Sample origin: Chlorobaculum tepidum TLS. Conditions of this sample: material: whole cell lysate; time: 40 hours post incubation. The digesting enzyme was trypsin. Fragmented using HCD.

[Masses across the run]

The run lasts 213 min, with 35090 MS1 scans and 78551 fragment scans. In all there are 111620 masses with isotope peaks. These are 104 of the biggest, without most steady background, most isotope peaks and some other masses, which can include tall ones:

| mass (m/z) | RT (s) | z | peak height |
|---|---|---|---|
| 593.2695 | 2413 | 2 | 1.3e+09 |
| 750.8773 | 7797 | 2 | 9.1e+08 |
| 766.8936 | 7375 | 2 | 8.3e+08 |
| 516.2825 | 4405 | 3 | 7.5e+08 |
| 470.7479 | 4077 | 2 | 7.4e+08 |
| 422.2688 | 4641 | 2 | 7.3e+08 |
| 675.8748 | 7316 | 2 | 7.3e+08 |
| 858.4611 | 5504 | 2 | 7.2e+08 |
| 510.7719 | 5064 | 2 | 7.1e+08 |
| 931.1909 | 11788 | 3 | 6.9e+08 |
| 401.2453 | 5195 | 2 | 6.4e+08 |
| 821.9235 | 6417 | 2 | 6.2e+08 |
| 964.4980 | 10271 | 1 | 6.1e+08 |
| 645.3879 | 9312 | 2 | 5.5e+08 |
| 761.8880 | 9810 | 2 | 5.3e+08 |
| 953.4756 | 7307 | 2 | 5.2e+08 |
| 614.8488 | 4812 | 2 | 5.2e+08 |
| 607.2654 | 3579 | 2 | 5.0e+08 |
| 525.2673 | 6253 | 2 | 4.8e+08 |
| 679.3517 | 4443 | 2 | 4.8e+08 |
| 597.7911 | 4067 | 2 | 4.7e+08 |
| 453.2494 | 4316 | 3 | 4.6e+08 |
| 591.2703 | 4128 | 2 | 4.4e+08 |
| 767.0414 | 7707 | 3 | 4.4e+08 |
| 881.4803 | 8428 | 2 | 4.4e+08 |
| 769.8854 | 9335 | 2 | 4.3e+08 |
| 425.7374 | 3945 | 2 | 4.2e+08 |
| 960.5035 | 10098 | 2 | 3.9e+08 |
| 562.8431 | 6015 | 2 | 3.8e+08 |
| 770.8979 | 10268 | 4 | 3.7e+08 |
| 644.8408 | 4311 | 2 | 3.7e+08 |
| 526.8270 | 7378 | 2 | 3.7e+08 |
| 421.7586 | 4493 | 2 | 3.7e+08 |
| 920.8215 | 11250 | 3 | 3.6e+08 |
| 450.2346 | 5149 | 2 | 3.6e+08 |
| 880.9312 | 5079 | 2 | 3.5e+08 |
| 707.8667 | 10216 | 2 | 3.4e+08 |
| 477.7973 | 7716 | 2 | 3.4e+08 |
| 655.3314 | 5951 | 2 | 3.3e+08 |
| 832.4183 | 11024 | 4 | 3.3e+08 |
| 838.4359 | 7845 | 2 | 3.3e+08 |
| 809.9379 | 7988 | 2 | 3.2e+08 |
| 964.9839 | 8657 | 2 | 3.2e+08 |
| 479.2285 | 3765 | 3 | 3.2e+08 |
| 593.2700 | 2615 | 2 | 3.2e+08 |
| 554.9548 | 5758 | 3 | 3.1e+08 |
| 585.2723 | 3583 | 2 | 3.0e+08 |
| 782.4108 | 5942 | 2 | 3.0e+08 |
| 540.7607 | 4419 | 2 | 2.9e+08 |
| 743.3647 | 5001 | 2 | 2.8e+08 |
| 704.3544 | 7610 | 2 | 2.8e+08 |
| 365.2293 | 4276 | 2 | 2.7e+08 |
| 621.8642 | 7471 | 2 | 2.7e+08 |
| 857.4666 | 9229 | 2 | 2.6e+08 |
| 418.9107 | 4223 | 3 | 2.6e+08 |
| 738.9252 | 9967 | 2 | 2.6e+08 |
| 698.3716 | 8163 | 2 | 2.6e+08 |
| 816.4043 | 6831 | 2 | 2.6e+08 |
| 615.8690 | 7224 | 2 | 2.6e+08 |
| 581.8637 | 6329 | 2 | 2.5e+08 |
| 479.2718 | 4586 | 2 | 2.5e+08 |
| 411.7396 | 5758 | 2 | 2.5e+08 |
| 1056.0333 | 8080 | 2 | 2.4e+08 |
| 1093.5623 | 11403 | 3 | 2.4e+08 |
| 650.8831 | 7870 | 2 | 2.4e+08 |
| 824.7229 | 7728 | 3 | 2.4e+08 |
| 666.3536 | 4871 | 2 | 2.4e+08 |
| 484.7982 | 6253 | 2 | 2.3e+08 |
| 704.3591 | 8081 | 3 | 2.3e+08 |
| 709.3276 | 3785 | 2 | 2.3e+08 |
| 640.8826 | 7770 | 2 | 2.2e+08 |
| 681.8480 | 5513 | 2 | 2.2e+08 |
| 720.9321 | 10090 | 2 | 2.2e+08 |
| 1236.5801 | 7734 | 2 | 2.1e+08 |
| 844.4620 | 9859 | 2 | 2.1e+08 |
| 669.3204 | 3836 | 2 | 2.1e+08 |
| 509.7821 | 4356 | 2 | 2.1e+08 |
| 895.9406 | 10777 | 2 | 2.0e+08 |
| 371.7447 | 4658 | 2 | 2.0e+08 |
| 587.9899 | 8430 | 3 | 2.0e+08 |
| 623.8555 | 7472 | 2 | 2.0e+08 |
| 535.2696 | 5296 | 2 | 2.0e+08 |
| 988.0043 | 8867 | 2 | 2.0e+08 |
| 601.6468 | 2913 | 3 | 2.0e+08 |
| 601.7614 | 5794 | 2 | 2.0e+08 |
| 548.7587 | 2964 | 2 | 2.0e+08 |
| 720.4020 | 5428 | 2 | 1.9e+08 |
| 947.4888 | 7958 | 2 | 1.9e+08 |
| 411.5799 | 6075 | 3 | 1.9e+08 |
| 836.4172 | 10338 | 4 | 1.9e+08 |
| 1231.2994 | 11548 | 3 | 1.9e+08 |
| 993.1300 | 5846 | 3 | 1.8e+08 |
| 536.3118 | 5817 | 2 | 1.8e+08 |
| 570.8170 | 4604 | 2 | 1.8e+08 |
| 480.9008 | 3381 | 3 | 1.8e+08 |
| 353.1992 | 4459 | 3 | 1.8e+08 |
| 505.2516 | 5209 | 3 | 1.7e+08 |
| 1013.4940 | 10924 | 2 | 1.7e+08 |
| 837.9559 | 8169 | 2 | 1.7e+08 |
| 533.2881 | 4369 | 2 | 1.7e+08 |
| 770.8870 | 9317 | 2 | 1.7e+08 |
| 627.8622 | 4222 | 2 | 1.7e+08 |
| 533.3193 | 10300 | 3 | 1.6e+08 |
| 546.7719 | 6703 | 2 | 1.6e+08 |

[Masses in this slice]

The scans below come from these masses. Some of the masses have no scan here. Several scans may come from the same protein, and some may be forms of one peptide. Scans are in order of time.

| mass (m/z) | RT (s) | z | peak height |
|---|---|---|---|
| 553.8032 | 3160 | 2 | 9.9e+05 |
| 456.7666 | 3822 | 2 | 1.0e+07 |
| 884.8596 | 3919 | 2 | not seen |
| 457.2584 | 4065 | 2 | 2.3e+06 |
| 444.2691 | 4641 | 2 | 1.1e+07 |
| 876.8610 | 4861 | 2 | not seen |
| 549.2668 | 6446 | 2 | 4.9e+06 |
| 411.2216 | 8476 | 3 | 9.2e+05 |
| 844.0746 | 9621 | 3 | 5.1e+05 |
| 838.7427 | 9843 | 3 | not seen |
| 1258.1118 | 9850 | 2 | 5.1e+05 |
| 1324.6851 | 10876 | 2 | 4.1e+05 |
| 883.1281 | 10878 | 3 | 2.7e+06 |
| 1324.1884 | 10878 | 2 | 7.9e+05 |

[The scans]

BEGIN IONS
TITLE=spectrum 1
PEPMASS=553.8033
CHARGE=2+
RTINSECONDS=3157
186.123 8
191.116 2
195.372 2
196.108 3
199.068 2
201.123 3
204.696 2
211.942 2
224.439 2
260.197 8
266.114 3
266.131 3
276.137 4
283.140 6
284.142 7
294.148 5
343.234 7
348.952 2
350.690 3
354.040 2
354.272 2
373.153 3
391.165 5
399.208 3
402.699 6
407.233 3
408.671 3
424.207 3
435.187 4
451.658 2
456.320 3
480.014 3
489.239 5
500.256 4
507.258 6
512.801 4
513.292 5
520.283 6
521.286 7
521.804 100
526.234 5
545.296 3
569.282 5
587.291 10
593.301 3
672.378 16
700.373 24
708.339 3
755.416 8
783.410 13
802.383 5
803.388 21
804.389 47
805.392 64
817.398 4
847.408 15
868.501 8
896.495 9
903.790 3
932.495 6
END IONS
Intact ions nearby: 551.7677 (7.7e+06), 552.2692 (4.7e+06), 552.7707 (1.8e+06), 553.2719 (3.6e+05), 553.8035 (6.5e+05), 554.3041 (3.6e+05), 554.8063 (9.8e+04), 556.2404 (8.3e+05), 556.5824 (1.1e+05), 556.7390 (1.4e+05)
Best hit: RAGNTSIM(ox)LK (near certain, 99%)
Protein: NADPH-dependent FMN reductase-like domain-containing protein (CT1300, Q8KCW0)
Peak assignments: 521.804 [prec-CH4SO++], 700.373 [b(7)+], 672.378 [a(7)+], 847.408 [b(8)+], 783.410 [b(8)-CH4SO+], 587.291 [b(6)+], 896.495 [b(9)-CH4SO+], 260.197 [y(2)+], 343.234 [y(3)-CH4SO+], 932.495 [y(9)-H2O+], 569.282 [b(6)-H2O+], 294.148 [b(6)++], 500.256 [b(5)+], 399.208 [b(4)+], 350.690 [b(7)++], 456.320 [y(4)-CH4SO+], 424.207 [b(8)++], 407.233 [y(3)+]

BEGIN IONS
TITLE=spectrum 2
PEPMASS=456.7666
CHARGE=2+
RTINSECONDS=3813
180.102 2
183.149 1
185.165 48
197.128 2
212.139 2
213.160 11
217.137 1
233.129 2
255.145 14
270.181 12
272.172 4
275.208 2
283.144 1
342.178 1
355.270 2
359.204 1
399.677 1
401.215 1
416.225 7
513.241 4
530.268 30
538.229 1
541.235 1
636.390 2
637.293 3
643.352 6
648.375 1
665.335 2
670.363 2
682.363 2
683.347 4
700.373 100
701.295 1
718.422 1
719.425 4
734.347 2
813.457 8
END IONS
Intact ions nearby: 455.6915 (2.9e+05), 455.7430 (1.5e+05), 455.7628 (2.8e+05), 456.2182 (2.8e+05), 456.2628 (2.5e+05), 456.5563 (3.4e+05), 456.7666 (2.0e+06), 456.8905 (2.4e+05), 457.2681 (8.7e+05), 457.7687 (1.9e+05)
Best hit: VIGINGSPR (near certain, 99%)
Protein: NADPH-dependent FMN reductase-like domain-containing protein (CT1300, Q8KCW0)
Peak assignments: 700.373 [y(7)+], 185.165 [a(2)+], 530.268 [y(5)+], 255.145 [y(2)-NH3+], 270.181 [b(3)+], 213.160 [b(2)+], 813.457 [y(8)+], 416.225 [y(4)+], 643.352 [y(6)+], 683.347 [y(7)-NH3+], 513.241 [y(5)-NH3+], 272.172 [y(2)+], 682.363 [y(7)-H2O+], 342.178 [y(3)-NH3+], 359.204 [y(3)+]

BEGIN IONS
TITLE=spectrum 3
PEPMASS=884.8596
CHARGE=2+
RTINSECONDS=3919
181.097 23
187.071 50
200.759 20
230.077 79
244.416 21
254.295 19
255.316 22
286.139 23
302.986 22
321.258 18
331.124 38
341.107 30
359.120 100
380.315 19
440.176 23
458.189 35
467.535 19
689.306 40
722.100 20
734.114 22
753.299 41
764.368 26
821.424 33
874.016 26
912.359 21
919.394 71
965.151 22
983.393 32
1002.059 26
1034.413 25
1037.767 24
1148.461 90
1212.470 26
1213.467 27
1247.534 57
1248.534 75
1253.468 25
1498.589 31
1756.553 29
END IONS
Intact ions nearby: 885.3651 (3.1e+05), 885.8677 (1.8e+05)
Best hit: DGGEVVNDTEGMENM(ox)R (toss-up, 50%) or DGGEVVNDTEGM(ox)ENMR (toss-up, 40%)
Same sequence; the site is what is uncertain.
Protein: NADPH-dependent FMN reductase-like domain-containing protein (CT1300, Q8KCW0)
Peak assignments, taking the likeliest candidate: 359.120 [b(4)+], 1148.461 [y(10)-CH4SO+], 230.077 [b(3)+], 1248.534 [y(11)-CH4SO+ isotope], 919.394 [y(8)-CH4SO+], 1247.534 [y(11)-CH4SO+], 753.299 [y(6)+], 689.306 [y(6)-CH4SO+], 331.124 [a(4)+], 458.189 [b(5)+], 983.393 [y(8)+], 341.107 [b(4)-H2O+], 1213.467 [y(10)+ isotope], 1212.470 [y(10)+], 440.176 [b(5)-H2O+], 286.139 [GEV internal]

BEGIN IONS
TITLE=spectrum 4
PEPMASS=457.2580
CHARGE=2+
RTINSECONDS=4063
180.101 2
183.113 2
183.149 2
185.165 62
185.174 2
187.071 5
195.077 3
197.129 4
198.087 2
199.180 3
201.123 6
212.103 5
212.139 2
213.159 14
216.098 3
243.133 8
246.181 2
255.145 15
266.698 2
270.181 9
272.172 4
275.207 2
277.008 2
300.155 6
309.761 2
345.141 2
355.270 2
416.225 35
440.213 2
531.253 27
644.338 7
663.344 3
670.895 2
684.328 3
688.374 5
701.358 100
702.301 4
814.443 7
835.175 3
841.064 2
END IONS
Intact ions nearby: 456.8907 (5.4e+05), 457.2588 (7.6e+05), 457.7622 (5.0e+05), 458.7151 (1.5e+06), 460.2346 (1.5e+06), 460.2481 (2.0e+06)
Compared with scan 2, this peptide measures about 0.98 Da heavier. Recurring here: scan 2's b(2)+, b(3)+, y(2)+ and y(4)+. Moved by the same mass: scan 2's y(5)+ to 531.253, y(6)+ to 644.338, y(7)+ to 701.358, y(8)+ to 814.443.
Best hit: VIGIN(deam)GSPR (near certain, 99%)
Protein: NADPH-dependent FMN reductase-like domain-containing protein (CT1300, Q8KCW0)
Peak assignments: 701.358 [y(7)+], 185.165 [a(2)+], 416.225 [y(4)+], 531.253 [y(5)+], 255.145 [y(2)-NH3+], 213.159 [b(2)+], 270.181 [b(3)+], 814.443 [y(8)+], 644.338 [y(6)+], 272.172 [y(2)+], 684.328 [y(7)-NH3+]

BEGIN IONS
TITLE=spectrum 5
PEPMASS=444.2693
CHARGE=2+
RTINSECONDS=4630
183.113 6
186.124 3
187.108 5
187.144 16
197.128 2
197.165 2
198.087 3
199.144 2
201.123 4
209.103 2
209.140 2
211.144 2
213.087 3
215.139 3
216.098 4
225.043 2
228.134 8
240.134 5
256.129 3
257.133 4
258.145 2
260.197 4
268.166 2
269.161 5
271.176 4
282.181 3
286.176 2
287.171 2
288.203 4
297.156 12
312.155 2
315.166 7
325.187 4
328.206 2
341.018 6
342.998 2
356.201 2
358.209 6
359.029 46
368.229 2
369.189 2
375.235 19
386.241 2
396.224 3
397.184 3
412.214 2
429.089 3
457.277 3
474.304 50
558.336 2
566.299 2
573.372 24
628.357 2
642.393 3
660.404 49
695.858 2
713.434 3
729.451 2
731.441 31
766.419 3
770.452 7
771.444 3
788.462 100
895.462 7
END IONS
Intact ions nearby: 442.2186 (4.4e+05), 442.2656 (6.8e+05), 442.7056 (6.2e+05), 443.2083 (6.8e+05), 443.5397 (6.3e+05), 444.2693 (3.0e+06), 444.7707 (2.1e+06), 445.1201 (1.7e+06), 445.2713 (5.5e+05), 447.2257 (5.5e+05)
Best hit: VGASVVSLR (near certain, 99%)
Protein: NADPH-dependent FMN reductase-like domain-containing protein (CT1300, Q8KCW0)
Peak assignments: 788.462 [y(8)+], 474.304 [y(4)+], 660.404 [y(6)+], 731.441 [y(7)+], 573.372 [y(5)+], 375.235 [y(3)+], 297.156 [b(4)-H2O+], 228.134 [b(3)+], 770.452 [y(8)-H2O+], 315.166 [b(4)+], 183.113 [SL-H2O internal], 358.209 [y(3)-NH3+], 187.108 [SV internal], 240.134 [ASV-H2O internal], 271.176 [y(2)-NH3+], 216.098 [GAS internal], 201.123 [SL internal], 288.203 [y(2)+], 457.277 [y(4)-NH3+], 642.393 [y(6)-H2O+], 396.224 [b(5)-H2O+], 713.434 [y(7)-H2O+], 198.087 [GAS-H2O internal], 287.171 [a(4)+], 286.176 [SVV internal], 258.145 [ASV internal], 268.166 [SVV-H2O internal], 199.144 [VV internal]

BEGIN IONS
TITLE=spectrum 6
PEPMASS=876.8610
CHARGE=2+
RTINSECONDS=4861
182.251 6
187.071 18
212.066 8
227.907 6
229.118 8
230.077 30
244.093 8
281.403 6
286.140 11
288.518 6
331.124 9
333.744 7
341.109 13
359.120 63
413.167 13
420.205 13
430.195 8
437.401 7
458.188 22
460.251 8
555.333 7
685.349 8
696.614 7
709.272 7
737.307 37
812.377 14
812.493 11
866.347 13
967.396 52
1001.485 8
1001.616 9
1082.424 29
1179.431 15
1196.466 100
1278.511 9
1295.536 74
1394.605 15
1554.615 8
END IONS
Best hit: DGGEVVNDTEGMENMR (near certain, 99%)
Protein: NADPH-dependent FMN reductase-like domain-containing protein (CT1300, Q8KCW0)
Peak assignments: 1196.466 [y(10)+], 1295.536 [y(11)+], 359.120 [b(4)+], 967.396 [y(8)+], 737.307 [y(6)+], 230.077 [b(3)+], 1082.424 [y(9)+], 458.188 [b(5)+], 187.071 [GE internal], 1179.431 [y(10)-NH3+], 1394.605 [y(12)+], 866.347 [y(7)+], 420.205 [y(3)+], 341.109 [b(4)-H2O+], 286.140 [GEV internal], 331.124 [a(4)+], 1278.511 [y(11)-NH3+], 229.118 [EV internal], 212.066 [b(3)-H2O+], 430.195 [a(5)+], 244.093 [EN internal]

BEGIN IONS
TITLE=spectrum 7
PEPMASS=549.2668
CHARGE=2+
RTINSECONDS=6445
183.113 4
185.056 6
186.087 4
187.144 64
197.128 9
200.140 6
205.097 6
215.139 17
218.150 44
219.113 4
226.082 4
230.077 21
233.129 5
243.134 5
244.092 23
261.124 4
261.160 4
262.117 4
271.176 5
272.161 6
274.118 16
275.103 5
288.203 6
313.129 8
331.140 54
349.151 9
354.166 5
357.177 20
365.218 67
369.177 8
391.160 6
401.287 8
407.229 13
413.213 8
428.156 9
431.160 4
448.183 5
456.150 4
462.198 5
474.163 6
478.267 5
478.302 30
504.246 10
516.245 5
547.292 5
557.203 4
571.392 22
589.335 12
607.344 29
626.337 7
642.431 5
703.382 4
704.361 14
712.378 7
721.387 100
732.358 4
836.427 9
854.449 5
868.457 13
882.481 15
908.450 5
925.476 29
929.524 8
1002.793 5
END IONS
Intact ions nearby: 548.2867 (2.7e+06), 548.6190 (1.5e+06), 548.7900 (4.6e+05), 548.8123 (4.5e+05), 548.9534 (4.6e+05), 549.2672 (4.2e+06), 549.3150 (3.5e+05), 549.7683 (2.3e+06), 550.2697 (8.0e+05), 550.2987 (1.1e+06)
Best hit: GDGFNEIFAK (near certain, 99%)
Protein: NADPH-dependent FMN reductase-like domain-containing protein (CT1300, Q8KCW0)
Peak assignments: 721.387 [y(6)+], 365.218 [y(3)+], 218.150 [y(2)+], 478.302 [y(4)+], 607.344 [y(5)+], 925.476 [y(8)+], 244.092 [NE internal], 230.077 [b(3)+], 357.177 [NEI internal], 215.139 [EI-CO internal], 704.361 [y(6)-NH3+], 868.457 [y(7)+], 589.335 [y(5)-H2O+], 504.246 [FNEI internal], 474.163 [b(5)-NH3+], 200.140 [y(2)-H2O+], 391.160 [FNE internal], 205.097 [GF internal], 908.450 [y(8)-NH3+], 448.183 [GFNE internal], 243.134 [EI internal], 703.382 [y(6)-H2O+], 219.113 [FA internal], 262.117 [FN internal], 226.082 [NE-H2O internal], 261.160 [IF internal]

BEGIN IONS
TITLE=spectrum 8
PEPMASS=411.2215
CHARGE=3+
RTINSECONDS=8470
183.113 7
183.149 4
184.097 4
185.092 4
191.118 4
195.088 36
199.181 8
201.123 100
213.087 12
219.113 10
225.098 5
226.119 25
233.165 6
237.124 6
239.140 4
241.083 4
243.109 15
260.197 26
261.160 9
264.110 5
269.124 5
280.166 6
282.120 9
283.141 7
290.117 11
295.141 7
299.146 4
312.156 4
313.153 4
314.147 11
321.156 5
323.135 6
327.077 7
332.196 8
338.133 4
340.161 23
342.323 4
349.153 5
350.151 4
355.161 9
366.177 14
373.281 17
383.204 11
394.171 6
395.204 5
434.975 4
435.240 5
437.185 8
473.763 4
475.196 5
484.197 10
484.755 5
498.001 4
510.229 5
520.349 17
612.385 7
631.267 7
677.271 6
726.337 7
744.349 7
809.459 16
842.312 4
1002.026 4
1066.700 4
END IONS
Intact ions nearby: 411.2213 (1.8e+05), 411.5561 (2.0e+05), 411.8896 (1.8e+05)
Best hit: DLGHSMAFLLK (near certain, 99%)
Protein: NADPH-dependent FMN reductase-like domain-containing protein (CT1300, Q8KCW0)
Peak assignments: 201.123 [a(2)+], 260.197 [y(2)+], 520.349 [y(4)+], 373.281 [y(3)+], 809.459 [y(7)+], 290.117 [SMA internal], 282.120 [GHS internal], 332.196 [AFL internal], 437.185 [SMAF internal], 264.110 [GHS-H2O internal], 395.204 [LGHS internal], 510.229 [b(5)+], 473.763 [y(8)++], 350.151 [MAF internal]

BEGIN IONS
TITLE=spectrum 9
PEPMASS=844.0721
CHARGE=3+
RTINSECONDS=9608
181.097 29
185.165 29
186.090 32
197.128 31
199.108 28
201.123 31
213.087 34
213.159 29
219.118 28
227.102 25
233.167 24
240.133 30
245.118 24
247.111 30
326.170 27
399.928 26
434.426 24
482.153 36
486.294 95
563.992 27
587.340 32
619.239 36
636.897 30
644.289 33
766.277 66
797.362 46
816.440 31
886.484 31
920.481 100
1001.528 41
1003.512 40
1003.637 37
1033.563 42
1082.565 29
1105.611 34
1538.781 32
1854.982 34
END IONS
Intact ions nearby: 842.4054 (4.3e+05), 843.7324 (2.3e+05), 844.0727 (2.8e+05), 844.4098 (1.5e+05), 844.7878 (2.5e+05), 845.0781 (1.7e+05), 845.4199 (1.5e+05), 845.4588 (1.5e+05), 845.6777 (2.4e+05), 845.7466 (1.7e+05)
Best hit: M(ox)VEADGM(ox)ILGSPTYFADITPELK (very likely, 90%)
Protein: NADPH-dependent FMN reductase-like domain-containing protein (CT1300, Q8KCW0)
Peak assignments: 486.294 [y(4)+], 766.277 [b(7)+], 1033.563 [y(9)+], 619.239 [b(6)+], 587.340 [y(5)+], 1538.781 [y(14)+], 886.484 [y(8)+], 247.111 [b(2)+], 219.118 [a(2)+]

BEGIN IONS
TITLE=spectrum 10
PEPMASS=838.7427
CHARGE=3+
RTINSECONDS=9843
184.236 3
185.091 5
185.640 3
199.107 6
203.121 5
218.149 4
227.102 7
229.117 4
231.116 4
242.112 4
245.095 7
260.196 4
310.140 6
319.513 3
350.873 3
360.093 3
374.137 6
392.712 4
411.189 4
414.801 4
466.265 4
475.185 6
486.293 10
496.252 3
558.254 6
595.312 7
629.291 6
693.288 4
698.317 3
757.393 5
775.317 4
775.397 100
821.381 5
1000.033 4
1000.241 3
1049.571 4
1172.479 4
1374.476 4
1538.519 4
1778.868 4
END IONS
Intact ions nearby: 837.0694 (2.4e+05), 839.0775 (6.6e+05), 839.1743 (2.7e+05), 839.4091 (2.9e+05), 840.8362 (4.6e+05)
Best hit: MVEADGM(ox)ILGSPTYFADITPELK (toss-up, 55%) or another sequence or form (toss-up, 45%)
Protein: NADPH-dependent FMN reductase-like domain-containing protein (CT1300, Q8KCW0), if the peptide is right
Peak assignments: 486.293 [y(4)+], 203.121 [a(2)+], 260.196 [y(2)+], 231.116 [b(2)+]

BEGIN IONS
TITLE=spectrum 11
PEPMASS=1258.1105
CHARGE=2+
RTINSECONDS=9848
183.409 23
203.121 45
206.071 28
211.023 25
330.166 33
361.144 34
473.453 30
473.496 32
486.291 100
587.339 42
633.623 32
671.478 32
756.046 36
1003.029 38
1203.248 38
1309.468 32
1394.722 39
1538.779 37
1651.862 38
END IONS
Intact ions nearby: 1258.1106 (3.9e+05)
Best hit: MVEADGM(ox)ILGSPTYFADITPELK picked at isotope +1 (toss-up, 40%) or M(ox)VEADGMILGSPTYFADITPELK picked at isotope +1 (long shot, 20%) or another sequence or form (toss-up, 40%)
Same sequence; the site is what is uncertain.
Protein: NADPH-dependent FMN reductase-like domain-containing protein (CT1300, Q8KCW0), if the peptide is right
Peak assignments, taking the likeliest candidate: 486.291 [y(4)+], 203.121 [a(2)+], 587.339 [y(5)+], 1394.722 [y(12)+], 1651.862 [y(15)+], 1538.779 [y(14)+], 330.166 [DIT internal]

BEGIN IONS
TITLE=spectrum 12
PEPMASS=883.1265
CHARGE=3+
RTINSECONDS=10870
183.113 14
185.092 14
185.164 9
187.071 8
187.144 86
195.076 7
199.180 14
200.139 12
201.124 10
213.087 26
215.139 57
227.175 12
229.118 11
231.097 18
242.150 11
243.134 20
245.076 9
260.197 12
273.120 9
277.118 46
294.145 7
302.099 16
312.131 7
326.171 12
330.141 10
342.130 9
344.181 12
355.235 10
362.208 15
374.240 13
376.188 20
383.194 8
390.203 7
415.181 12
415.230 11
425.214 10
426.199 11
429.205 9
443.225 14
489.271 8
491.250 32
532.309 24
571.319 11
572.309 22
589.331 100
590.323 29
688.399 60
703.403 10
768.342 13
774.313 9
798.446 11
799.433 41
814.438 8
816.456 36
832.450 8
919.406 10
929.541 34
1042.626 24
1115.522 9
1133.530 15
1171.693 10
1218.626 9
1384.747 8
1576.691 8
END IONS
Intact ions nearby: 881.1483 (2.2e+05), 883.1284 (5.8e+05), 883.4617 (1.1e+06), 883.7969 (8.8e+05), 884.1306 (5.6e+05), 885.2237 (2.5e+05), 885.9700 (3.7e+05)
Best hit: TIFEVLEDEGIETELIQVGGTNIK (near certain, 99%)
Protein: NADPH-dependent FMN reductase-like domain-containing protein (CT1300, Q8KCW0)
Peak assignments: 589.331 [y(6)+], 187.144 [a(2)+], 688.399 [y(7)+], 215.139 [b(2)+], 277.118 [FE internal], 799.433 [y(8)-NH3+], 816.456 [y(8)+], 929.541 [y(9)+], 491.250 [b(4)+], 590.323 [b(5)+], 213.087 [ET-H2O internal], 532.309 [y(5)+], 1042.626 [y(10)+], 572.309 [b(5)-H2O+], 243.134 [LE internal], 376.188 [FEV internal], 231.097 [ET internal], 302.099 [DEG internal], 1133.530 [b(10)+], 362.208 [b(3)+], 199.180 [LI-CO internal], 374.240 [y(3)+], 415.181 [DEGI internal], 344.181 [IET internal], 227.175 [LI internal], 326.171 [IET-H2O internal], 260.197 [y(2)+], 229.118 [EV internal], 242.150 [IQ internal], 571.319 [y(6)-H2O+], 798.446 [y(8)-H2O+], 355.235 [LIQ internal], 703.403 [b(6)+], 201.124 [EV-CO internal], 330.141 [GGTN internal], 273.120 [GTN internal], 245.076 [ED internal], 1115.522 [b(10)-H2O+], 814.438 [b(7)-H2O+], 489.271 [IFEV internal], 832.450 [b(7)+], 187.071 [EG internal], 390.203 [IFE internal]

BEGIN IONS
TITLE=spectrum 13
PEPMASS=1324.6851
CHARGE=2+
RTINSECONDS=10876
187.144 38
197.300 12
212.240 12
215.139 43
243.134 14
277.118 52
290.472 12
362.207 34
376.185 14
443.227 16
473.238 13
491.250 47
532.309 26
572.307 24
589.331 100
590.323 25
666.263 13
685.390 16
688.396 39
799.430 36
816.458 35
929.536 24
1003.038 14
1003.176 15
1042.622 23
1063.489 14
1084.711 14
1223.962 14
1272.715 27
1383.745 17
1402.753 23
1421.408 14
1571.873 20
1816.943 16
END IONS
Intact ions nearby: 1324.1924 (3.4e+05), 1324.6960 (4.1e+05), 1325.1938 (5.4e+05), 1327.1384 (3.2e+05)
Best hit: TIFEVLEDEGIETELIQVGGTNIK picked at isotope +1 (near certain, 99%)
Protein: NADPH-dependent FMN reductase-like domain-containing protein (CT1300, Q8KCW0)
Peak assignments: 589.331 [y(6)+], 277.118 [FE internal], 491.250 [b(4)+], 215.139 [b(2)+], 688.396 [y(7)+], 187.144 [a(2)+], 799.430 [y(8)-NH3+], 816.458 [y(8)+], 362.207 [b(3)+], 1272.715 [y(12)+], 532.309 [y(5)+], 590.323 [b(5)+], 572.307 [b(5)-H2O+], 929.536 [y(9)+], 1042.622 [y(10)+], 1571.873 [y(15)+], 1383.745 [y(13)-H2O+], 685.390 [b(6)-H2O+], 243.134 [LE internal], 376.185 [FEV internal], 473.238 [b(4)-H2O+]

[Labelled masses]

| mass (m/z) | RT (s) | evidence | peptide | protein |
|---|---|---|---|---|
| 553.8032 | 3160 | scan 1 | RAGNTSIM(ox)LK | NADPH-dependent FMN reductase-like domain-containing protein (Q8KCW0) |
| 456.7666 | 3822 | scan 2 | VIGINGSPR | NADPH-dependent FMN reductase-like domain-containing protein (Q8KCW0) |
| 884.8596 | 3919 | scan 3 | DGGEVVNDTEGMENM(ox)R (site uncertain) | NADPH-dependent FMN reductase-like domain-containing protein (Q8KCW0) |
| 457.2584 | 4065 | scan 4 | VIGIN(deam)GSPR | NADPH-dependent FMN reductase-like domain-containing protein (Q8KCW0) |
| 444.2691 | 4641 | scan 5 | VGASVVSLR | NADPH-dependent FMN reductase-like domain-containing protein (Q8KCW0) |
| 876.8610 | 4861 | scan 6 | DGGEVVNDTEGMENMR | NADPH-dependent FMN reductase-like domain-containing protein (Q8KCW0) |
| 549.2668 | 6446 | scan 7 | GDGFNEIFAK | NADPH-dependent FMN reductase-like domain-containing protein (Q8KCW0) |
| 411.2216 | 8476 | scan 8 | DLGHSMAFLLK | NADPH-dependent FMN reductase-like domain-containing protein (Q8KCW0) |
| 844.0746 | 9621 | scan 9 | M(ox)VEADGM(ox)ILGSPTYFADITPELK | NADPH-dependent FMN reductase-like domain-containing protein (Q8KCW0) |
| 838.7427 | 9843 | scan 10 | MVEADGM(ox)ILGSPTYFADITPELK (uncertain) | NADPH-dependent FMN reductase-like domain-containing protein (Q8KCW0), if the peptide is right |
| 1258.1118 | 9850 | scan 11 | MVEADGM(ox)ILGSPTYFADITPELK picked at isotope +1 (only a guess) | NADPH-dependent FMN reductase-like domain-containing protein (Q8KCW0), if the peptide is right |
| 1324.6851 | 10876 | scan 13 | TIFEVLEDEGIETELIQVGGTNIK picked at isotope +1 | NADPH-dependent FMN reductase-like domain-containing protein (Q8KCW0) |
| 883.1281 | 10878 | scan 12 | TIFEVLEDEGIETELIQVGGTNIK | NADPH-dependent FMN reductase-like domain-containing protein (Q8KCW0) |
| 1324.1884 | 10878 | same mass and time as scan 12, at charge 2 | TIFEVLEDEGIETELIQVGGTNIK | NADPH-dependent FMN reductase-like domain-containing protein (Q8KCW0) |

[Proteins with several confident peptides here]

- Scans 1, 2, 3, 4, 5, 6, 7, 8, 9, 12 and 13: 8 peptides of NADPH-dependent FMN reductase-like domain-containing protein (CT1300, Q8KCW0). These scans cover residues 3-45, 65-97, 118-126 and 162-188 of its 192 residues. Scans 10 and 11 may belong here too.